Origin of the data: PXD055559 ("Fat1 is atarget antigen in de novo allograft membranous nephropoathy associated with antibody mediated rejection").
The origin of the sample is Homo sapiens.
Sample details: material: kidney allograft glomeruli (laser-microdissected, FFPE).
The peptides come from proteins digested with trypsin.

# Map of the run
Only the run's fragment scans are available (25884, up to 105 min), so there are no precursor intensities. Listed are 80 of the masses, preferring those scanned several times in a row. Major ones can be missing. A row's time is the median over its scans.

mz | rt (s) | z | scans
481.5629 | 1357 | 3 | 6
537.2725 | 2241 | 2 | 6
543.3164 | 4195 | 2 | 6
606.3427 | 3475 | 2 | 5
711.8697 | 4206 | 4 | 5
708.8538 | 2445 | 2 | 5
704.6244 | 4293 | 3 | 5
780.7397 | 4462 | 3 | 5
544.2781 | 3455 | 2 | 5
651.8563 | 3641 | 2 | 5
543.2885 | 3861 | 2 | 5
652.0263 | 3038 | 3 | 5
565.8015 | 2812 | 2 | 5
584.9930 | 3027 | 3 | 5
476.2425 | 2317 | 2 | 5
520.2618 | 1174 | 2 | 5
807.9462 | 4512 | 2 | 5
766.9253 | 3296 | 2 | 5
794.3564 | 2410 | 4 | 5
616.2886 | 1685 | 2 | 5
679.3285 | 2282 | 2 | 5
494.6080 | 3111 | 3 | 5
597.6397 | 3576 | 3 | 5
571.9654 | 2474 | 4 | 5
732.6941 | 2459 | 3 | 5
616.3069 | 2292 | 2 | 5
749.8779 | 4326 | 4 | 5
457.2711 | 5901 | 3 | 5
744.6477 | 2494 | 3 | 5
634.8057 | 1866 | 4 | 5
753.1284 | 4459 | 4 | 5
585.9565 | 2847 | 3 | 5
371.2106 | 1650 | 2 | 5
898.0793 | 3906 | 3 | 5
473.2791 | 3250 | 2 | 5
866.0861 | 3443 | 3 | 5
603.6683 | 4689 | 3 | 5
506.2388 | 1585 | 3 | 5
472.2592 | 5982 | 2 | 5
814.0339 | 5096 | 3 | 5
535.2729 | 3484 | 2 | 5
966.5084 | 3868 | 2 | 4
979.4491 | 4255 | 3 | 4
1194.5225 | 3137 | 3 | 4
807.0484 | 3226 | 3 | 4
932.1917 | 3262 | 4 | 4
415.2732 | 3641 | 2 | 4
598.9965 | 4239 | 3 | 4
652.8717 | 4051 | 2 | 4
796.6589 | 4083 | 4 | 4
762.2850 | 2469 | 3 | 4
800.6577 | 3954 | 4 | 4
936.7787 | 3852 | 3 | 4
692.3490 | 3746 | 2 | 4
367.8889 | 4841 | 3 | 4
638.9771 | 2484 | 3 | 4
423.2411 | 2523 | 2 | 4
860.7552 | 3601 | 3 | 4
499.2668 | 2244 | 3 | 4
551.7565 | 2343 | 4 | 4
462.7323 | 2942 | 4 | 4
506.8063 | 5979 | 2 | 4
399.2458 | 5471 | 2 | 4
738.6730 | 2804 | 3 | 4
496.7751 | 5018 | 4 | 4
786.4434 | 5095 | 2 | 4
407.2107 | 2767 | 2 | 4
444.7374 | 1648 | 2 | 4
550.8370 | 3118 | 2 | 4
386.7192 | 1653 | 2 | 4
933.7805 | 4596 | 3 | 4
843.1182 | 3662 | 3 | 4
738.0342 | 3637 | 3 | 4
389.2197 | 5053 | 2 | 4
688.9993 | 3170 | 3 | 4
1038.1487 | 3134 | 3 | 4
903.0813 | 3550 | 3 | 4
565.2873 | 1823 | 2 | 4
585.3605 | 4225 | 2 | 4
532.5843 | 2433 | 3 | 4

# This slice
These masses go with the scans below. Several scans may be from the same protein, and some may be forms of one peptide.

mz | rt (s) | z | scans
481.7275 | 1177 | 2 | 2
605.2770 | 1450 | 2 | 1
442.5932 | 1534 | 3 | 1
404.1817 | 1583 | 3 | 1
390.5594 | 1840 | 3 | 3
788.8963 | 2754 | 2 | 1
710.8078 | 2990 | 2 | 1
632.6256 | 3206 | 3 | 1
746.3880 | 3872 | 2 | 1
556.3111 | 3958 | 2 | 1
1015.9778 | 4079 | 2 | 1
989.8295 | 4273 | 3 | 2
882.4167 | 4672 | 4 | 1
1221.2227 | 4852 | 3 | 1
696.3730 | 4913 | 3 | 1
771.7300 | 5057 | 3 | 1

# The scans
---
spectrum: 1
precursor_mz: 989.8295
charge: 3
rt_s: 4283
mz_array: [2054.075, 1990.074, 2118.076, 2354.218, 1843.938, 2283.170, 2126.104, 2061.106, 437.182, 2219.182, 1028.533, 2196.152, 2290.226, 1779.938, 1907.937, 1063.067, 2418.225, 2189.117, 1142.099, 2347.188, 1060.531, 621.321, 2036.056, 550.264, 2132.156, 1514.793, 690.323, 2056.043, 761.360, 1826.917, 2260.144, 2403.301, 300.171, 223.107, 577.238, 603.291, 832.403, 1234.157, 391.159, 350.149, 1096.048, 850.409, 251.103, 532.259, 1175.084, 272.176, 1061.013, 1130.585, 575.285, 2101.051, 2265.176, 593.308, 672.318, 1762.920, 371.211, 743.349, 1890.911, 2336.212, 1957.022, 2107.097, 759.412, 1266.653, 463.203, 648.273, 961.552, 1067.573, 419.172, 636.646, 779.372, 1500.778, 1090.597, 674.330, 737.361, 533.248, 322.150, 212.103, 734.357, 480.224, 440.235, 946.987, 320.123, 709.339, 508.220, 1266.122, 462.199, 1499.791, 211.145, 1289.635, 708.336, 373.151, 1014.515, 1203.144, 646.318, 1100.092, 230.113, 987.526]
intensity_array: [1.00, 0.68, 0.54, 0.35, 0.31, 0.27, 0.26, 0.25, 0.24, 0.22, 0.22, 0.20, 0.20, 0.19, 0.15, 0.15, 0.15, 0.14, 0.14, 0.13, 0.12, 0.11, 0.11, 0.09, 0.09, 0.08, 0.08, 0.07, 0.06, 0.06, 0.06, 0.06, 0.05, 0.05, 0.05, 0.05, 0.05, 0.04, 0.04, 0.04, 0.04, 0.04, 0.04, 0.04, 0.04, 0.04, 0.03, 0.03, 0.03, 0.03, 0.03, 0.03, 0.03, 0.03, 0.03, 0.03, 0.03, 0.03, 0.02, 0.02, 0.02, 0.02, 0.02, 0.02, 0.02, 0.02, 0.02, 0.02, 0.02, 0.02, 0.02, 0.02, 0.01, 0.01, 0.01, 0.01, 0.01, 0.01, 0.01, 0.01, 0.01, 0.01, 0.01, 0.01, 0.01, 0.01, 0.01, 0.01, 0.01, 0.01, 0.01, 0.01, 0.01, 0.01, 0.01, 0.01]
Peak annotations: 212.103 [ASA-H2O internal] | 223.107 [a2] | 230.113 [ASA internal] | 251.103 [b2] | 371.211 [WLA internal] | 419.172 [b3-H2O] | 437.182 [b3] | 532.259 [b4-H2O] | 550.264 [b4] | 603.291 [b5-H2O] | 690.323 [b6-H2O] | 708.336 [b6] | 761.360 [b7-H2O] | 779.372 [b7] | 832.403 [b8-H2O] | 850.409 [b8] | 961.552 [y8] | 1060.531 [b10] | 1090.597 [y9] | 1130.585 [y20^2+] | 1289.635 [y11-NH3] | 1499.791 [y13-NH3] | 1843.938 [y16-CH4SO] | 1890.911 [y16-NH3] | 1907.937 [y16] | 1957.022 [y17-CH4SO] | 2054.075 [y18-CH4SO] | 2101.051 [y18-NH3] | 2118.076 [y18] | 2189.117 [y19] | 2196.152 [y20-CH4SO] | 2260.144 [y20] | 2283.170 [y21-CH4SO] | 2354.218 [y22-CH4SO] | 2418.225 [y22]
Proposed sequence: SYWLASAAPLPM(ox)M(ox)PLSEEAIRPYVSR
Confidence: 90%
Protein: Collagen alpha-4(IV) chain (COL4A4, P53420)

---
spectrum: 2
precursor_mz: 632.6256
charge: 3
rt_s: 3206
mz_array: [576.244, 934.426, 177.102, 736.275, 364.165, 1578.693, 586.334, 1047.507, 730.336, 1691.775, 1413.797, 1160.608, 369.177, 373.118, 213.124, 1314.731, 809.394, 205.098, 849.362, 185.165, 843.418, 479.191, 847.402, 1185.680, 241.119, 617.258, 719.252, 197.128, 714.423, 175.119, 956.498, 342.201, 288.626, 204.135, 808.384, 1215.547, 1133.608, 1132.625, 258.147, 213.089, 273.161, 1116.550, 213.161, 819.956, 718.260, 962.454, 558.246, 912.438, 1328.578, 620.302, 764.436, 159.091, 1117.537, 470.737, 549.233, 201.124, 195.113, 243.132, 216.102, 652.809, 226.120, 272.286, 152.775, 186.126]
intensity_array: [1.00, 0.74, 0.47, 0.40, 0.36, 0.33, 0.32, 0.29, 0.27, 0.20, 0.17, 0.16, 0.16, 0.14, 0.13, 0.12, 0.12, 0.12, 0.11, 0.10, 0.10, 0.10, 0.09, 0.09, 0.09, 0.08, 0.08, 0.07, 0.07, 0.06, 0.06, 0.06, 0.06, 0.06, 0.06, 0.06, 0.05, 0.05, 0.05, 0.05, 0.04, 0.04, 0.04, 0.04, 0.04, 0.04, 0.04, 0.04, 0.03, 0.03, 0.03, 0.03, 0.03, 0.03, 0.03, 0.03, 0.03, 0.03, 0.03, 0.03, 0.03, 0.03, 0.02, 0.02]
Peak annotations: 177.102 [a2] | 186.126 [y2-H2O] | 204.135 [y2] | 205.098 [b2] | 213.089 [PD internal] | 288.626 [y5^2+] | 342.201 [DIL internal] | 364.165 [y3] | 373.118 [C(cam)PD internal] | 479.191 [y4] | 576.244 [y5] | 718.260 [y6-H2O] | 719.252 [y6-NH3] | 736.275 [y6] | 849.362 [y7] | 934.426 [b8] | 962.454 [y8] | 1047.507 [b9] | 1160.608 [b10] | 1578.693 [y13] | 1691.775 [y14]
Proposed sequence: GFLTERDDILC(cam)PDC(cam)GK
Confidence: 99%
Protein: Four and a half LIM domains protein 2 (FHL2, Q14192)

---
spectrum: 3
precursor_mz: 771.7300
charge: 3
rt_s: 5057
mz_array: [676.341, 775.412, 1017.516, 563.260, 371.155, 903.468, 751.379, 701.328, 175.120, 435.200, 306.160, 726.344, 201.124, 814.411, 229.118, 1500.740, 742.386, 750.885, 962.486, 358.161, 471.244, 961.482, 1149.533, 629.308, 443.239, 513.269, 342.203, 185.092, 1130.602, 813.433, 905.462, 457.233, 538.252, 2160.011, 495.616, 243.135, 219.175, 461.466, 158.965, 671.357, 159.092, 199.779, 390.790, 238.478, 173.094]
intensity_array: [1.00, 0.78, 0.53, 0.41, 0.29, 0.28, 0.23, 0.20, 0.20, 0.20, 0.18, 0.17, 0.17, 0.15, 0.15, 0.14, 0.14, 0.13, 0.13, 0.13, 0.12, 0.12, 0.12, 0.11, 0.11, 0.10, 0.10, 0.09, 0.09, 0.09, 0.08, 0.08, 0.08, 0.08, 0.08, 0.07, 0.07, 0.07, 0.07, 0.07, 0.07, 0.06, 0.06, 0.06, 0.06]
Peak annotations: 173.094 [TA internal] | 175.120 [y1] | 185.092 [PS internal] | 201.124 [a2] | 229.118 [b2] | 243.135 [IE internal] | 306.160 [y2] | 342.203 [b3] | 358.161 [DIE internal] | 371.155 [PSAD internal] | 435.200 [y3] | 443.239 [y7-H2O^2+] | 471.244 [b4] | 563.260 [y4] | 671.357 [b6] | 676.341 [y5] | 742.386 [b7] | 750.885 [y13^2+] | 751.379 [y13^2+ isotope] | 775.412 [y6] | 813.433 [b8] | 903.468 [y7] | 1017.516 [y8] | 1130.602 [y9] | 1500.740 [y13]
Proposed sequence: LDIEVTAAPSADLNQVLQEMR
Confidence: 99%
Protein: Keratin, type I cytoskeletal 39 (KRT39, Q6A163) (or a close relative), a common contaminant

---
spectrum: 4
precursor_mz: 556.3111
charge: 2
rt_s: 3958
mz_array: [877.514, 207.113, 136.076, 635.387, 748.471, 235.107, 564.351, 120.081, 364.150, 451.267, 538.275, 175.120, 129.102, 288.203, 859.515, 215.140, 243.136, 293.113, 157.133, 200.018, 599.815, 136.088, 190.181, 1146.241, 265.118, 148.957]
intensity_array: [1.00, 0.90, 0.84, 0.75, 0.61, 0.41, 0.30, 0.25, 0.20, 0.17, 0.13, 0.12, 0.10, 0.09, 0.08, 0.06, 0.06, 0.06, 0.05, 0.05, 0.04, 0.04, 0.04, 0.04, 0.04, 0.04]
Peak annotations: 136.076 [imm. Y] | 175.120 [y1] | 207.113 [a2] | 215.140 [EL-CO internal] | 235.107 [b2] | 243.136 [EL internal] | 265.118 [YE-CO internal] | 288.203 [y2] | 293.113 [YE internal] | 364.150 [b3] | 451.267 [y3] | 564.351 [y4] | 635.387 [y5] | 748.471 [y6] | 877.514 [y7]
Proposed sequence: AYELALYLR
Confidence: 99%
Protein: Isoform IIb of Profilin-2 (PFN2, P35080-2)

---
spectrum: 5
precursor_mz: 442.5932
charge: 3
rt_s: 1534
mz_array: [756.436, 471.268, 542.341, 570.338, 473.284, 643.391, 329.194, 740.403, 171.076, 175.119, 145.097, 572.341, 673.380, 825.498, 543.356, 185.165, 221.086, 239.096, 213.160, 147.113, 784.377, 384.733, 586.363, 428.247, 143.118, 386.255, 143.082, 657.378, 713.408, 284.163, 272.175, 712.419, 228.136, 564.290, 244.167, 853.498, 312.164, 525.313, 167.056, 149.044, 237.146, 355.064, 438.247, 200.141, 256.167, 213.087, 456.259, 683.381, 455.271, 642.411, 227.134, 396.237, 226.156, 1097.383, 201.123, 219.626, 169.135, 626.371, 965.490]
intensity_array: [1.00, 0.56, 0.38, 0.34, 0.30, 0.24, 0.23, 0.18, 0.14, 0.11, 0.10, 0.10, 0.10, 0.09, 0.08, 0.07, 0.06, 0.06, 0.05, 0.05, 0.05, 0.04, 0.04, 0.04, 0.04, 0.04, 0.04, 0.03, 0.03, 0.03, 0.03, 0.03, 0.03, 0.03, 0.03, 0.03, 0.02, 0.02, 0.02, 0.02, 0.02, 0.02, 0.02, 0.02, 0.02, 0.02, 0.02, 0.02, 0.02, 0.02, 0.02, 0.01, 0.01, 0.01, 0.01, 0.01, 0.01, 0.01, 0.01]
Peak annotations: no assignments
Proposed sequence: none found

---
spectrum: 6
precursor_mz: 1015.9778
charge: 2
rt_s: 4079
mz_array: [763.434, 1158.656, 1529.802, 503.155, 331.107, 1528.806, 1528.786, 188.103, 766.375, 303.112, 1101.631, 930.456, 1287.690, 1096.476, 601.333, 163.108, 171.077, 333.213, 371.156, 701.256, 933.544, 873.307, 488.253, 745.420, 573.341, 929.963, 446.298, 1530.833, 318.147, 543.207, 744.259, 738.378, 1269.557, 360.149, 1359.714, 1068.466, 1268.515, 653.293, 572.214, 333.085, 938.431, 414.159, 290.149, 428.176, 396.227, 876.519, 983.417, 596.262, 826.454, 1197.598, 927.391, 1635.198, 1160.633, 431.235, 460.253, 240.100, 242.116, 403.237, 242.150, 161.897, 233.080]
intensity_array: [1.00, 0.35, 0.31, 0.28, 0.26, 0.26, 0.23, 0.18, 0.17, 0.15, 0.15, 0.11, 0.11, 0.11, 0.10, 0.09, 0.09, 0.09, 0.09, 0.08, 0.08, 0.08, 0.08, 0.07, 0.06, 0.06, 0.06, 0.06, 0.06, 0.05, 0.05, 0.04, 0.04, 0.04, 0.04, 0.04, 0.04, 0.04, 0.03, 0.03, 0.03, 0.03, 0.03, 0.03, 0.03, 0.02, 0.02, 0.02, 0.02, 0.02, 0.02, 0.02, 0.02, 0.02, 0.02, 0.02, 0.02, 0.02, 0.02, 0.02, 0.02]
Peak annotations: no assignments
Proposed sequence: unidentified

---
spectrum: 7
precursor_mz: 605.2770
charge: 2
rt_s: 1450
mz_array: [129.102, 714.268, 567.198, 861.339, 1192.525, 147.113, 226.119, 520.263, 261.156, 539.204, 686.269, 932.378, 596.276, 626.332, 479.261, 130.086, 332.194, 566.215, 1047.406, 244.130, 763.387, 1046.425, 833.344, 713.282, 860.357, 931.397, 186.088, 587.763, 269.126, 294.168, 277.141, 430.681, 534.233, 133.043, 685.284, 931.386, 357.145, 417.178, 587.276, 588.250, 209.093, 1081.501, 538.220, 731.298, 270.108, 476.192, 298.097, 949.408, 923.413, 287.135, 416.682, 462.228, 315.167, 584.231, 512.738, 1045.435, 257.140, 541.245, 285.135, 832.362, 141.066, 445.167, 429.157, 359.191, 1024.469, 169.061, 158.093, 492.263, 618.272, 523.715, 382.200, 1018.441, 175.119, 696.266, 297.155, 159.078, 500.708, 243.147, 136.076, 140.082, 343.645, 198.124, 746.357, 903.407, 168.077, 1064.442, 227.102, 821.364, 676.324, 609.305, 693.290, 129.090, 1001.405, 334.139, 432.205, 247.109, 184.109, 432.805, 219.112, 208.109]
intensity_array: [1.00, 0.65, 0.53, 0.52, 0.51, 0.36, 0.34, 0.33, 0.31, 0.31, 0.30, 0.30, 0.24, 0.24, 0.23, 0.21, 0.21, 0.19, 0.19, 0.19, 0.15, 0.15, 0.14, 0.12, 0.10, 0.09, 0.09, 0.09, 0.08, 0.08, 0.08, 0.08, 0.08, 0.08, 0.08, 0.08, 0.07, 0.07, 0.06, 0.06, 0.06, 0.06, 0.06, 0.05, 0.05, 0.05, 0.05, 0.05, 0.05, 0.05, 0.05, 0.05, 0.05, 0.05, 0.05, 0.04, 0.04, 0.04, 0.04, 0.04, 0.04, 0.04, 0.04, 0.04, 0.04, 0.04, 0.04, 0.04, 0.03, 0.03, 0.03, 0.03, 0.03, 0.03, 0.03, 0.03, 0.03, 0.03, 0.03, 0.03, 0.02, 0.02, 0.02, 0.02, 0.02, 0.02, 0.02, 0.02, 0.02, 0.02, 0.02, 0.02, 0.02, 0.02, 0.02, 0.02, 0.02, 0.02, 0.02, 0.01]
Peak annotations: 129.102 [y1-H2O] | 130.086 [y1-NH3] | 133.043 [imm. C(cam)] | 141.066 [GT-H2O internal] | 147.113 [y1] | 158.093 [a2] | 159.078 [GT internal] | 168.077 [b2-H2O] | 169.061 [b2-NH3] | 186.088 [b2] | 219.112 [FA internal] | 243.147 [y2-H2O] | 244.130 [y2-NH3] | 257.140 [HF-CO internal] | 261.156 [y2] | 269.126 [b3-H2O] | 270.108 [b3-NH3] | 285.135 [HF internal] | 287.135 [b3] | 298.097 [C(cam)H internal] | 315.167 [y3-NH3] | 332.194 [y3] | 357.145 [b6-H2O^2+] | 382.200 [y6^2+] | 429.157 [b4-H2O] | 430.681 [b7-H2O^2+] | 432.205 [HFF internal] | 445.167 [C(cam)HF internal] | 462.228 [y4-NH3] | 479.261 [y4] | 512.738 [y8^2+] | 523.715 [b9-NH3^2+] | 541.245 [y9^2+] | 566.215 [b5-H2O] | 567.198 [b5-NH3] | 584.231 [b5] | 596.276 [precursor-H2O^2+] | 609.305 [y5-NH3] | 626.332 [y5] | 713.282 [b6-H2O] | 714.268 [b6-NH3] | 731.298 [b6] | 746.357 [y6-NH3] | 763.387 [y6] | 860.357 [b7-H2O] | 861.339 [b7-NH3] | 923.413 [y7] | 931.386 [b8-H2O] | 932.378 [b8-NH3] | 949.408 [b8] | 1024.469 [y8] | 1045.435 [b9-H2O] | 1046.425 [b9-NH3] | 1081.501 [y9]
Proposed sequence: QGTC(cam)HFFANK
Confidence: 99%
Protein: Collagen alpha-4(IV) chain (COL4A4, P53420)

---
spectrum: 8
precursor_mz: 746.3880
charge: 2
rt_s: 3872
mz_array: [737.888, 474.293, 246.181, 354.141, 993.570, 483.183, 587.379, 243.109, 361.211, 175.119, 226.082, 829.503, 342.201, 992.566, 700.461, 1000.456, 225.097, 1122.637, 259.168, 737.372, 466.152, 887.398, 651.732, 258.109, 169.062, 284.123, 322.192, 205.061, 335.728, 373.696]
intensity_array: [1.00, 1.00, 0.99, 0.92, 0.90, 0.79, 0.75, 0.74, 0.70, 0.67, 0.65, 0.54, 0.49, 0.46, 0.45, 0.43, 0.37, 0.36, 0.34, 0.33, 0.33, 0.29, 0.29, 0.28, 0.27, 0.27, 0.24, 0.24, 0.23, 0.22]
Peak annotations: 225.097 [b2-H2O] | 226.082 [b2-NH3] | 243.109 [b2] | 246.181 [y2] | 258.109 [QE internal] | 342.201 [LLD internal] | 354.141 [b3-NH3] | 361.211 [y3] | 474.293 [y4] | 483.183 [b4-NH3] | 587.379 [y5] | 700.461 [y6] | 829.503 [y7] | 887.398 [b7-H2O] | 992.566 [y8]
Proposed sequence: QNQEYEILLDVK
Confidence: 99%
Protein: Keratin, type I cytoskeletal 39 (KRT39, Q6A163) (or a close relative), a common contaminant

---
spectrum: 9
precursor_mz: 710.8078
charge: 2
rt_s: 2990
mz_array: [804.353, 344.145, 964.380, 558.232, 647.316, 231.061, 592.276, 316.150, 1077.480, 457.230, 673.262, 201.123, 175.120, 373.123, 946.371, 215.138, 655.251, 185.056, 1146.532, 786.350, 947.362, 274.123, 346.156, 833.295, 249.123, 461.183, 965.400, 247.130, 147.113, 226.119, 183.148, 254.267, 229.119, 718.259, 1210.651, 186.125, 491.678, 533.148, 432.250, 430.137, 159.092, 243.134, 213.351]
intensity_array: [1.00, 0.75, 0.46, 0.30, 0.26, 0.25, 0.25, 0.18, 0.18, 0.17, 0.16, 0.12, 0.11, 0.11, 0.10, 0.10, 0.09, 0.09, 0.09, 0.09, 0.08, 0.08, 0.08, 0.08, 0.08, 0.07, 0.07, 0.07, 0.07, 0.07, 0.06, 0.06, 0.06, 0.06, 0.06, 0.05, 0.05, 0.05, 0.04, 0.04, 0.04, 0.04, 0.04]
Peak annotations: 186.125 [GK internal] | 229.119 [y2-H2O] | 231.061 [b2] | 247.130 [y2] | 274.123 [LC(cam) internal] | 316.150 [a3] | 344.145 [b3] | 346.156 [C(cam)GK internal] | 430.137 [PDC(cam)G internal] | 432.250 [y4] | 457.230 [b4] | 461.183 [DC(cam)GK internal] | 533.148 [C(cam)PDC(cam) internal] | 558.232 [PDC(cam)GK internal] | 592.276 [y5] | 673.262 [PDC(cam)GKD internal] | 786.350 [y7-H2O] | 804.353 [y7] | 946.371 [y8-H2O] | 947.362 [y8-NH3] | 964.380 [y8] | 1077.480 [y9]
Proposed sequence: DDILC(cam)PDC(cam)GKDI
Confidence: 99%
Protein: Four and a half LIM domains protein 2 (FHL2, Q14192)

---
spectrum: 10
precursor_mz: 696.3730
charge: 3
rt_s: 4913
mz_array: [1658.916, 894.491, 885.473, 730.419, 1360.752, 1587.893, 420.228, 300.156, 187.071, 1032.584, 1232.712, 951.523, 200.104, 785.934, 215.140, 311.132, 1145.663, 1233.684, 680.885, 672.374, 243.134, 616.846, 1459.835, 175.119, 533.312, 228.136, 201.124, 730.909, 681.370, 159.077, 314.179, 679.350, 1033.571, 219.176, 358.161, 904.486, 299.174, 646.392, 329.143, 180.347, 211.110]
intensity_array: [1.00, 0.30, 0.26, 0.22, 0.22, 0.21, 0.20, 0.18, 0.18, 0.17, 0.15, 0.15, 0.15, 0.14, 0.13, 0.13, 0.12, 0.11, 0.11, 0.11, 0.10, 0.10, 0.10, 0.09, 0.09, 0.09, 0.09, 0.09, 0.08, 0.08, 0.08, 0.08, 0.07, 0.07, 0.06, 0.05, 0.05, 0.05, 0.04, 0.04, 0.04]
Peak annotations: 159.077 [a2] | 187.071 [b2] | 200.104 [AQ internal] | 201.124 [SL internal] | 215.140 [LE-CO internal] | 228.136 [QV internal] | 243.134 [LE internal] | 299.174 [AQV internal] | 300.156 [b3] | 358.161 [DLE internal] | 420.228 [y3] | 533.312 [y4] | 616.846 [y10^2+] | 646.392 [y5] | 672.374 [y11-NH3^2+] | 680.885 [y11^2+] | 730.419 [y12^2+] | 785.934 [y13-NH3^2+] | 885.473 [y15-H2O^2+] | 894.491 [y15^2+] | 904.486 [y7] | 1032.584 [y8] | 1145.663 [y9] | 1232.712 [y10] | 1360.752 [y11] | 1459.835 [y12] | 1587.893 [y13] | 1658.916 [y14]
Proposed sequence: ADLEAQVQSLKEELLC(cam)LK
Confidence: 99%
Protein: Keratin, type I cytoskeletal 39 (KRT39, Q6A163) (or a close relative), a common contaminant

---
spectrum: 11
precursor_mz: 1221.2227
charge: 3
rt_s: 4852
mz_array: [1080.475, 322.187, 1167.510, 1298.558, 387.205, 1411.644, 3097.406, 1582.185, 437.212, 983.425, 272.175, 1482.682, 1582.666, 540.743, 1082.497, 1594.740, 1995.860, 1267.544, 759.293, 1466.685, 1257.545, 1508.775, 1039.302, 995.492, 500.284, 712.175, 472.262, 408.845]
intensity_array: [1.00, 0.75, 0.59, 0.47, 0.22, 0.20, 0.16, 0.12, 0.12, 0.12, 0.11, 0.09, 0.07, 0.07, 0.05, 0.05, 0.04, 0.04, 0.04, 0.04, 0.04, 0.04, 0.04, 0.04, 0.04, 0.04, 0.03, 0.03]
Peak annotations: 322.187 [y2] | 387.205 [b3] | 437.212 [y3] | 500.284 [b4] | 540.743 [y9^2+] | 983.425 [y8] | 1080.475 [y9] | 1167.510 [y10] | 1298.558 [y11] | 1411.644 [y12] | 1482.682 [y13]
Proposed sequence: SLWIGYSFLM(ox)HTGAGDQGGGQALMSPGSC(cam)LEDFR
Confidence: 90%
Protein: Collagen alpha-4(IV) chain (COL4A4, P53420)

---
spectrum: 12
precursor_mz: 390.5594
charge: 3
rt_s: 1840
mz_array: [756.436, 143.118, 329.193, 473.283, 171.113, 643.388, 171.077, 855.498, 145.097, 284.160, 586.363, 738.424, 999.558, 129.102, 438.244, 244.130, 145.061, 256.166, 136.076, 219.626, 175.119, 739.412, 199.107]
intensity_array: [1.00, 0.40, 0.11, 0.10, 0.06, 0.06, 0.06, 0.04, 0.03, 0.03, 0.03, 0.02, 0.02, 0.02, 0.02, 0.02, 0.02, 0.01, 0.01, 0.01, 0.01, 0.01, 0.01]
Peak annotations: 136.076 [y2-NH3^2+] | 143.118 [a2] | 145.061 [SG internal] | 171.077 [P(ox)G internal] | 171.113 [b2] | 175.119 [y1] | 244.130 [SGV internal] | 284.160 [P(ox)GI internal] | 473.283 [y4] | 586.363 [y5] | 643.388 [y6] | 739.412 [y7-NH3] | 756.436 [y7] | 855.498 [y8] | 999.558 [y10]
Proposed sequence: GLSGVP(ox)GIKGP(ox)R
Confidence: 75%
Protein: Collagen alpha-4(IV) chain (COL4A4, P53420), if the peptide is right

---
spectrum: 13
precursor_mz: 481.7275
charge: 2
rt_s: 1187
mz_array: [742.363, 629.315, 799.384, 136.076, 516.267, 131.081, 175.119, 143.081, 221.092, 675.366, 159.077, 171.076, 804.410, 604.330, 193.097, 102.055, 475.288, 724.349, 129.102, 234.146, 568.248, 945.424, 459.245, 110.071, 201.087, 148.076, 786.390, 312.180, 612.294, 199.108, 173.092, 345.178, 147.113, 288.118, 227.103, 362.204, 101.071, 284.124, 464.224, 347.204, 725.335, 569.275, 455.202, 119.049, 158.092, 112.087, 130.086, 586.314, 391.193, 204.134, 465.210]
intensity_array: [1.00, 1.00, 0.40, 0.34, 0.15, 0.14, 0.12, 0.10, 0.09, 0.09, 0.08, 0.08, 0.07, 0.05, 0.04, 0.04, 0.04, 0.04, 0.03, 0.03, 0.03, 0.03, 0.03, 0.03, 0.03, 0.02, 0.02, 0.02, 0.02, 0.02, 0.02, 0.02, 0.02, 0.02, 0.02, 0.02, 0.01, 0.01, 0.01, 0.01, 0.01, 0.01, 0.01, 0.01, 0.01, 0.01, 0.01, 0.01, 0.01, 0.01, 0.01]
Peak annotations: 110.071 [imm. H] | 112.087 [imm. R-NH3] | 136.076 [imm. Y] | 143.081 [GP(ox)-CO internal] | 158.092 [y1-NH3] | 171.076 [GP(ox) internal] | 175.119 [y1] | 193.097 [a2] | 199.108 [P(ox)P(ox)-CO internal] | 221.092 [b2] | 227.103 [P(ox)P(ox) internal] | 284.124 [GP(ox)P(ox) internal] | 312.180 [y2] | 455.202 [P(ox)GFH internal] | 459.245 [y3] | 516.267 [y4] | 568.248 [P(ox)P(ox)GFH internal] | 612.294 [y5-NH3] | 629.315 [y5] | 725.335 [y6-NH3] | 742.363 [y6] | 799.384 [y7]
Proposed sequence: YGP(ox)P(ox)GFHR
Confidence: 90%
Protein: Collagen alpha-4(IV) chain (COL4A4, P53420)

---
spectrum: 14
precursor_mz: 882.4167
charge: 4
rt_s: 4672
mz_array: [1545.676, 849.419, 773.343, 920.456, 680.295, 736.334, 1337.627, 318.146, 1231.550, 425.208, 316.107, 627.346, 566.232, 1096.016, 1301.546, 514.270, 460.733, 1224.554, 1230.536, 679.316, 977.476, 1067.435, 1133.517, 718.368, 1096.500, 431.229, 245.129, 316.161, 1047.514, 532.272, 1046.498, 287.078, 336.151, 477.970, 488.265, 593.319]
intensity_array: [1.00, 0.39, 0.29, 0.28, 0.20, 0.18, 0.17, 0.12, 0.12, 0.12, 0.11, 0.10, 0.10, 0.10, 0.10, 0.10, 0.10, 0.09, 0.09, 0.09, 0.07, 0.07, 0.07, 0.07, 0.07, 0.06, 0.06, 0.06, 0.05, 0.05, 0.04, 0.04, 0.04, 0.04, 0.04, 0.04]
Peak annotations: 245.129 [PF internal] | 316.107 [y2] | 425.208 [b8^2+] | 431.229 [PVFS internal] | 460.733 [b9^2+] | 566.232 [b5] | 679.316 [b6] | 680.295 [y5] | 736.334 [b7] | 773.343 [y12^2+] | 849.419 [b8] | 920.456 [b9] | 977.476 [b10] | 1046.498 [b11-H2O] | 1067.435 [y8] | 1224.554 [b12] | 1230.536 [y9] | 1231.550 [y9 isotope] | 1301.546 [y10] | 1337.627 [b13] | 1545.676 [y12]
Proposed sequence: AHNQDLGLAGSC(cam)LPVFSTLPFAYC(cam)NIHQVC(cam)H
Confidence: 90%
Protein: Collagen alpha-4(IV) chain (COL4A4, P53420)

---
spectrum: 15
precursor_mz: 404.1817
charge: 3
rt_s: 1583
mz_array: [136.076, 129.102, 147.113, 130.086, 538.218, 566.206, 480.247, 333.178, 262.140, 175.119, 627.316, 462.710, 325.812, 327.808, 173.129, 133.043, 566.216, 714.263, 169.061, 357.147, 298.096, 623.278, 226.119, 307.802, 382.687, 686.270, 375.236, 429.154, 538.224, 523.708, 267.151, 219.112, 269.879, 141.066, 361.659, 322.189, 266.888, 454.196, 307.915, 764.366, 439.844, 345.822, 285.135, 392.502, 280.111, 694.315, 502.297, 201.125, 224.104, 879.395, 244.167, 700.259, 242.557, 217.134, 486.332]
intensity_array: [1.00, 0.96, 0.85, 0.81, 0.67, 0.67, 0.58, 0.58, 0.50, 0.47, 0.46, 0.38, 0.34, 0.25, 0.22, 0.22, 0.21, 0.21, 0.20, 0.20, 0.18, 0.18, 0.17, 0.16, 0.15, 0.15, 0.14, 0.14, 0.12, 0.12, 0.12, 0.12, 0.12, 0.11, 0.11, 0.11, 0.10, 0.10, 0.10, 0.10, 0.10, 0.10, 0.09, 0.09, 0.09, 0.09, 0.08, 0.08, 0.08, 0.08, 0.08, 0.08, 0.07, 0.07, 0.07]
Compared with scan 7, this peptide measures about 0.98 Da heavier. The peaks in common include that scan's y1. Shifted by that mass: that scan's y2 to 262.140, y3 to 333.178, y4 to 480.247, y5 to 627.316, y6 to 764.366.
Peak annotations: 129.102 [y1-H2O] | 130.086 [y1-NH3] | 133.043 [imm. C(cam)] | 147.113 [y1] | 169.061 [b2-NH3] | 219.112 [FA internal] | 262.140 [y2] | 285.135 [HF internal] | 298.096 [C(cam)H internal] | 333.178 [y3] | 357.147 [b6-H2O^2+] | 382.687 [y6^2+] | 429.154 [b4-H2O] | 454.196 [y7-NH3^2+] | 462.710 [y7^2+] | 480.247 [y4] | 523.708 [b9-H2O^2+] | 566.216 [b5-H2O] | 627.316 [y5] | 714.263 [b6-NH3] | 764.366 [y6]
Proposed sequence: QGTC(cam)HFFAN(deam)K
Confidence: 99%
Protein: Collagen alpha-4(IV) chain (COL4A4, P53420)

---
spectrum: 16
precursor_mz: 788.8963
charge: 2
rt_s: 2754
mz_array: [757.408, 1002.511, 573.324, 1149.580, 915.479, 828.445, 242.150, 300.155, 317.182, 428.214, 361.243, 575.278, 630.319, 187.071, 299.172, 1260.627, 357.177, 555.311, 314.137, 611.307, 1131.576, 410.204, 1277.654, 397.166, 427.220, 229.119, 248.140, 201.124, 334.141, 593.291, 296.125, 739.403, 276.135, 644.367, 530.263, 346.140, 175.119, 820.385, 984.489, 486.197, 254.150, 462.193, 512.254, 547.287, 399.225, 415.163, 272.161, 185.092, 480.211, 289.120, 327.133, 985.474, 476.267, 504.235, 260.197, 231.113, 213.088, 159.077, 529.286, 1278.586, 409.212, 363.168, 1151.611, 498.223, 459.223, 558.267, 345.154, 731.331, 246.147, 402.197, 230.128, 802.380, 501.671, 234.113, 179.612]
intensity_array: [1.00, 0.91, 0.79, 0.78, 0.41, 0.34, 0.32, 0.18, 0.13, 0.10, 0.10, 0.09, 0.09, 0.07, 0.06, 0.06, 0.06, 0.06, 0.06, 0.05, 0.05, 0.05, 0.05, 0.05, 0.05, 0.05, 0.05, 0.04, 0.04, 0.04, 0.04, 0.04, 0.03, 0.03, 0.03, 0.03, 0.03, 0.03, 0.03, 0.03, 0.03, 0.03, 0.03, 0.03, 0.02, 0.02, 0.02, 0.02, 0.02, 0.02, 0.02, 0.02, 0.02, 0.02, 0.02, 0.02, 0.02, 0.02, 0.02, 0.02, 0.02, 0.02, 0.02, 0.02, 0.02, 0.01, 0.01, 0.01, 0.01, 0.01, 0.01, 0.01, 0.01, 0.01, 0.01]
Peak annotations: 159.077 [a2] | 185.092 [AP(ox) internal] | 187.071 [b2] | 201.124 [DL-CO internal] | 213.088 [PD internal] | 229.119 [DL internal] | 242.150 [LQ internal] | 248.140 [QF-CO internal] | 260.197 [y2] | 272.161 [a3] | 276.135 [QF internal] | 296.125 [PDT-H2O internal] | 300.155 [b3] | 314.137 [PDT internal] | 345.154 [QFS-H2O internal] | 357.177 [DLQ internal] | 361.243 [y3] | 363.168 [QFS internal] | 410.204 [b4-H2O] | 427.220 [PDTL internal] | 428.214 [b4] | 476.267 [y4] | 498.223 [P(ox)APDT internal] | 547.287 [a5] | 555.311 [y5-H2O] | 573.324 [y5] | 575.278 [b5] | 611.307 [P(ox)APDTL internal] | 630.319 [y12-H2O^2+] | 644.367 [y6] | 731.331 [b7-H2O] | 739.403 [y7-H2O] | 757.408 [y7] | 802.380 [b8-H2O] | 820.385 [b8] | 828.445 [y8] | 915.479 [y9] | 1002.511 [y10] | 1131.576 [y11-H2O] | 1149.580 [y11]
Proposed sequence: ADLQFSSAP(ox)APDTLK
Confidence: 90%
Protein: Collagen alpha-4(IV) chain (COL4A4, P53420)

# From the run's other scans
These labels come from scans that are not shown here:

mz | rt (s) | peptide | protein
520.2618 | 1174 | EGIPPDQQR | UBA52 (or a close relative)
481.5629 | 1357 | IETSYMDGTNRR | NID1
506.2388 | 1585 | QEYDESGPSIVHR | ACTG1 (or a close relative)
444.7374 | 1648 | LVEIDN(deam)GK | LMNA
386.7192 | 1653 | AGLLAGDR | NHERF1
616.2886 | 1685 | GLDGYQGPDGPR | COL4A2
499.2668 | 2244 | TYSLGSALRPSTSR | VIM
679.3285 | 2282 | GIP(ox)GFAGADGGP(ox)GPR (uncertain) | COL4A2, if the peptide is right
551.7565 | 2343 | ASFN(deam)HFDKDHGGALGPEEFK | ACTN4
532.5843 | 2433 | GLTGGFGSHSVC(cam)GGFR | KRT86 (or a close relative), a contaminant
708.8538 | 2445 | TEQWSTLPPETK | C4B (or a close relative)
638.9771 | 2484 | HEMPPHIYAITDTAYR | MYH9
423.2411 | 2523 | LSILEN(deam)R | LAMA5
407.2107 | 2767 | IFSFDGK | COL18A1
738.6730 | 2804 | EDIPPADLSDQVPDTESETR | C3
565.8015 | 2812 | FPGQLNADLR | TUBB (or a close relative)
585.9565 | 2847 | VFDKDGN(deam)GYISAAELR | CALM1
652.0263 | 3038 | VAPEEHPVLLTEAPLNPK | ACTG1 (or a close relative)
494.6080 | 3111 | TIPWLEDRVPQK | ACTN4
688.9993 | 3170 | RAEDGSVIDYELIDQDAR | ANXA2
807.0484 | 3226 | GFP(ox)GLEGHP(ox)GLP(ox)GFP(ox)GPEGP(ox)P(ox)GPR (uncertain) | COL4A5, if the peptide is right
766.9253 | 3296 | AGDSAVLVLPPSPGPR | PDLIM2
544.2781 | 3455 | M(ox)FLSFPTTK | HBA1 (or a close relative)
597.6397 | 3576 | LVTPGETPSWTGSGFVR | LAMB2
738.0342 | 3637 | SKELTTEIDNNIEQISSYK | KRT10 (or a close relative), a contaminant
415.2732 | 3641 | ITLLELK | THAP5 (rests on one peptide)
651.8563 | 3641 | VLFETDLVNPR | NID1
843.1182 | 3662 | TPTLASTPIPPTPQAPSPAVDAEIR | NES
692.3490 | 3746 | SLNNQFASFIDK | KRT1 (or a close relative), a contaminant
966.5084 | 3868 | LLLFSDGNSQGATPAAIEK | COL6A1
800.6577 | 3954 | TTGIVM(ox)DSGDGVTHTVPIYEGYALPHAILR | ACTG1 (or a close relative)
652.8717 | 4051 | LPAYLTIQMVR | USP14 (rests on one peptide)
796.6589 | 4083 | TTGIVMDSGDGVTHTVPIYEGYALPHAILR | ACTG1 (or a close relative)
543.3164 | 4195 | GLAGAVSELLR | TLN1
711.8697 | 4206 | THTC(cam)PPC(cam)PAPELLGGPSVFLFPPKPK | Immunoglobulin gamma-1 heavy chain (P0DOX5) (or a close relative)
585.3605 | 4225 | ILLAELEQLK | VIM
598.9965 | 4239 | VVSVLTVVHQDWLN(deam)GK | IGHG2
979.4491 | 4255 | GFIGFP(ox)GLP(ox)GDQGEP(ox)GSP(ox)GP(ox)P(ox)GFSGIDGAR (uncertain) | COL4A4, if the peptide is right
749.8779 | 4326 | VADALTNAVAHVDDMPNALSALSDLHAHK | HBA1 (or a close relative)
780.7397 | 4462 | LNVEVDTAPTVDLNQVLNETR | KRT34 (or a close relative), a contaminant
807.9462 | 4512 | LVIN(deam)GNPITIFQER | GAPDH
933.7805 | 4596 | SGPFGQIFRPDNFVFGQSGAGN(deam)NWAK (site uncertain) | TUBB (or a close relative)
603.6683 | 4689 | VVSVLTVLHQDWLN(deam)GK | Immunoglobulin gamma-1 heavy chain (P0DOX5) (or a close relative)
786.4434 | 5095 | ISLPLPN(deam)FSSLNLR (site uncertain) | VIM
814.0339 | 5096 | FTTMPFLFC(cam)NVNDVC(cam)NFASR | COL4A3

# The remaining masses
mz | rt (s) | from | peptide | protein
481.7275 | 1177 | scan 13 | YGP(ox)P(ox)GFHR | COL4A4
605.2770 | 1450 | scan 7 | QGTC(cam)HFFANK | COL4A4
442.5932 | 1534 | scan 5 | no label | -
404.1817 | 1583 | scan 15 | QGTC(cam)HFFAN(deam)K | COL4A4
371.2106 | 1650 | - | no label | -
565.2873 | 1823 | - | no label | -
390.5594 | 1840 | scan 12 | GLSGVP(ox)GIKGP(ox)R (uncertain) | COL4A4, if the peptide is right
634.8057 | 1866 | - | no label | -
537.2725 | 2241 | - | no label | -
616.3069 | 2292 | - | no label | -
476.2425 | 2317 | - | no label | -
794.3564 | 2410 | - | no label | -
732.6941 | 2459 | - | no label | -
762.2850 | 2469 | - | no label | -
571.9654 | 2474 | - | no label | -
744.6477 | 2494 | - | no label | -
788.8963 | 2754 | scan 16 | ADLQFSSAP(ox)APDTLK | COL4A4
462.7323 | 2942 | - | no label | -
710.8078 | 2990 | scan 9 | DDILC(cam)PDC(cam)GKDI | FHL2
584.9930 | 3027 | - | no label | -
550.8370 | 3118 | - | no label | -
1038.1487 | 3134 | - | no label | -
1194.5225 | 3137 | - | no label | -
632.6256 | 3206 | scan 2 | GFLTERDDILC(cam)PDC(cam)GK | FHL2
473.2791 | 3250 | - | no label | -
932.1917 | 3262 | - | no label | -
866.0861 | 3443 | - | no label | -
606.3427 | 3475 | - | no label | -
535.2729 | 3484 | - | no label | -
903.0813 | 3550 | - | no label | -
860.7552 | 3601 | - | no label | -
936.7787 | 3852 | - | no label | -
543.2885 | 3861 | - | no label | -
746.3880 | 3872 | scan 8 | QNQEYEILLDVK | KRT39 (or a close relative), a contaminant
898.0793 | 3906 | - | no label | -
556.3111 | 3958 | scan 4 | AYELALYLR | PFN2
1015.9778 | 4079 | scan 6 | no label | -
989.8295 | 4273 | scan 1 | SYWLASAAPLPM(ox)M(ox)PLSEEAIRPYVSR | COL4A4
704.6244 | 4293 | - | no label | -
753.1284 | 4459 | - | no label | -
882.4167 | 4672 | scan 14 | AHNQDLGLAGSC(cam)LPVFSTLPFAYC(cam)NIHQVC(cam)H | COL4A4
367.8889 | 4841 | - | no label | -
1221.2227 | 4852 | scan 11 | SLWIGYSFLM(ox)HTGAGDQGGGQALMSPGSC(cam)LEDFR | COL4A4
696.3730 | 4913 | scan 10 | ADLEAQVQSLKEELLC(cam)LK | KRT39 (or a close relative), a contaminant
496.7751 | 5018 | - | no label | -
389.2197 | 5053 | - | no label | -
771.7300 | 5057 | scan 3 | LDIEVTAAPSADLNQVLQEMR | KRT39 (or a close relative), a contaminant
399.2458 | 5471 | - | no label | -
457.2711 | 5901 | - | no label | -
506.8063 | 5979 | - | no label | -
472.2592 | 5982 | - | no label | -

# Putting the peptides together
- Scans 1, 7, 11, 13, 14, 15 and 16: 6 peptides of Collagen alpha-4(IV) chain (COL4A4, P53420). These scans cover residues 1007-1014, 1502-1532, 1540-1565, 1594-1627, 1638-1647 and 1657-1671 of its 1690 residues. Scan 12 may belong here too.
- Scans 2 and 9: 2 peptides of Four and a half LIM domains protein 2 (FHL2, Q14192). These scans cover residues 262-279 of its 279 residues.
- Scans 3, 8 and 10: 3 peptides of Keratin, type I cytoskeletal 39 (KRT39, Q6A163), a common contaminant. These scans cover residues 214-231, 249-269 and 375-386 of its 491 residues.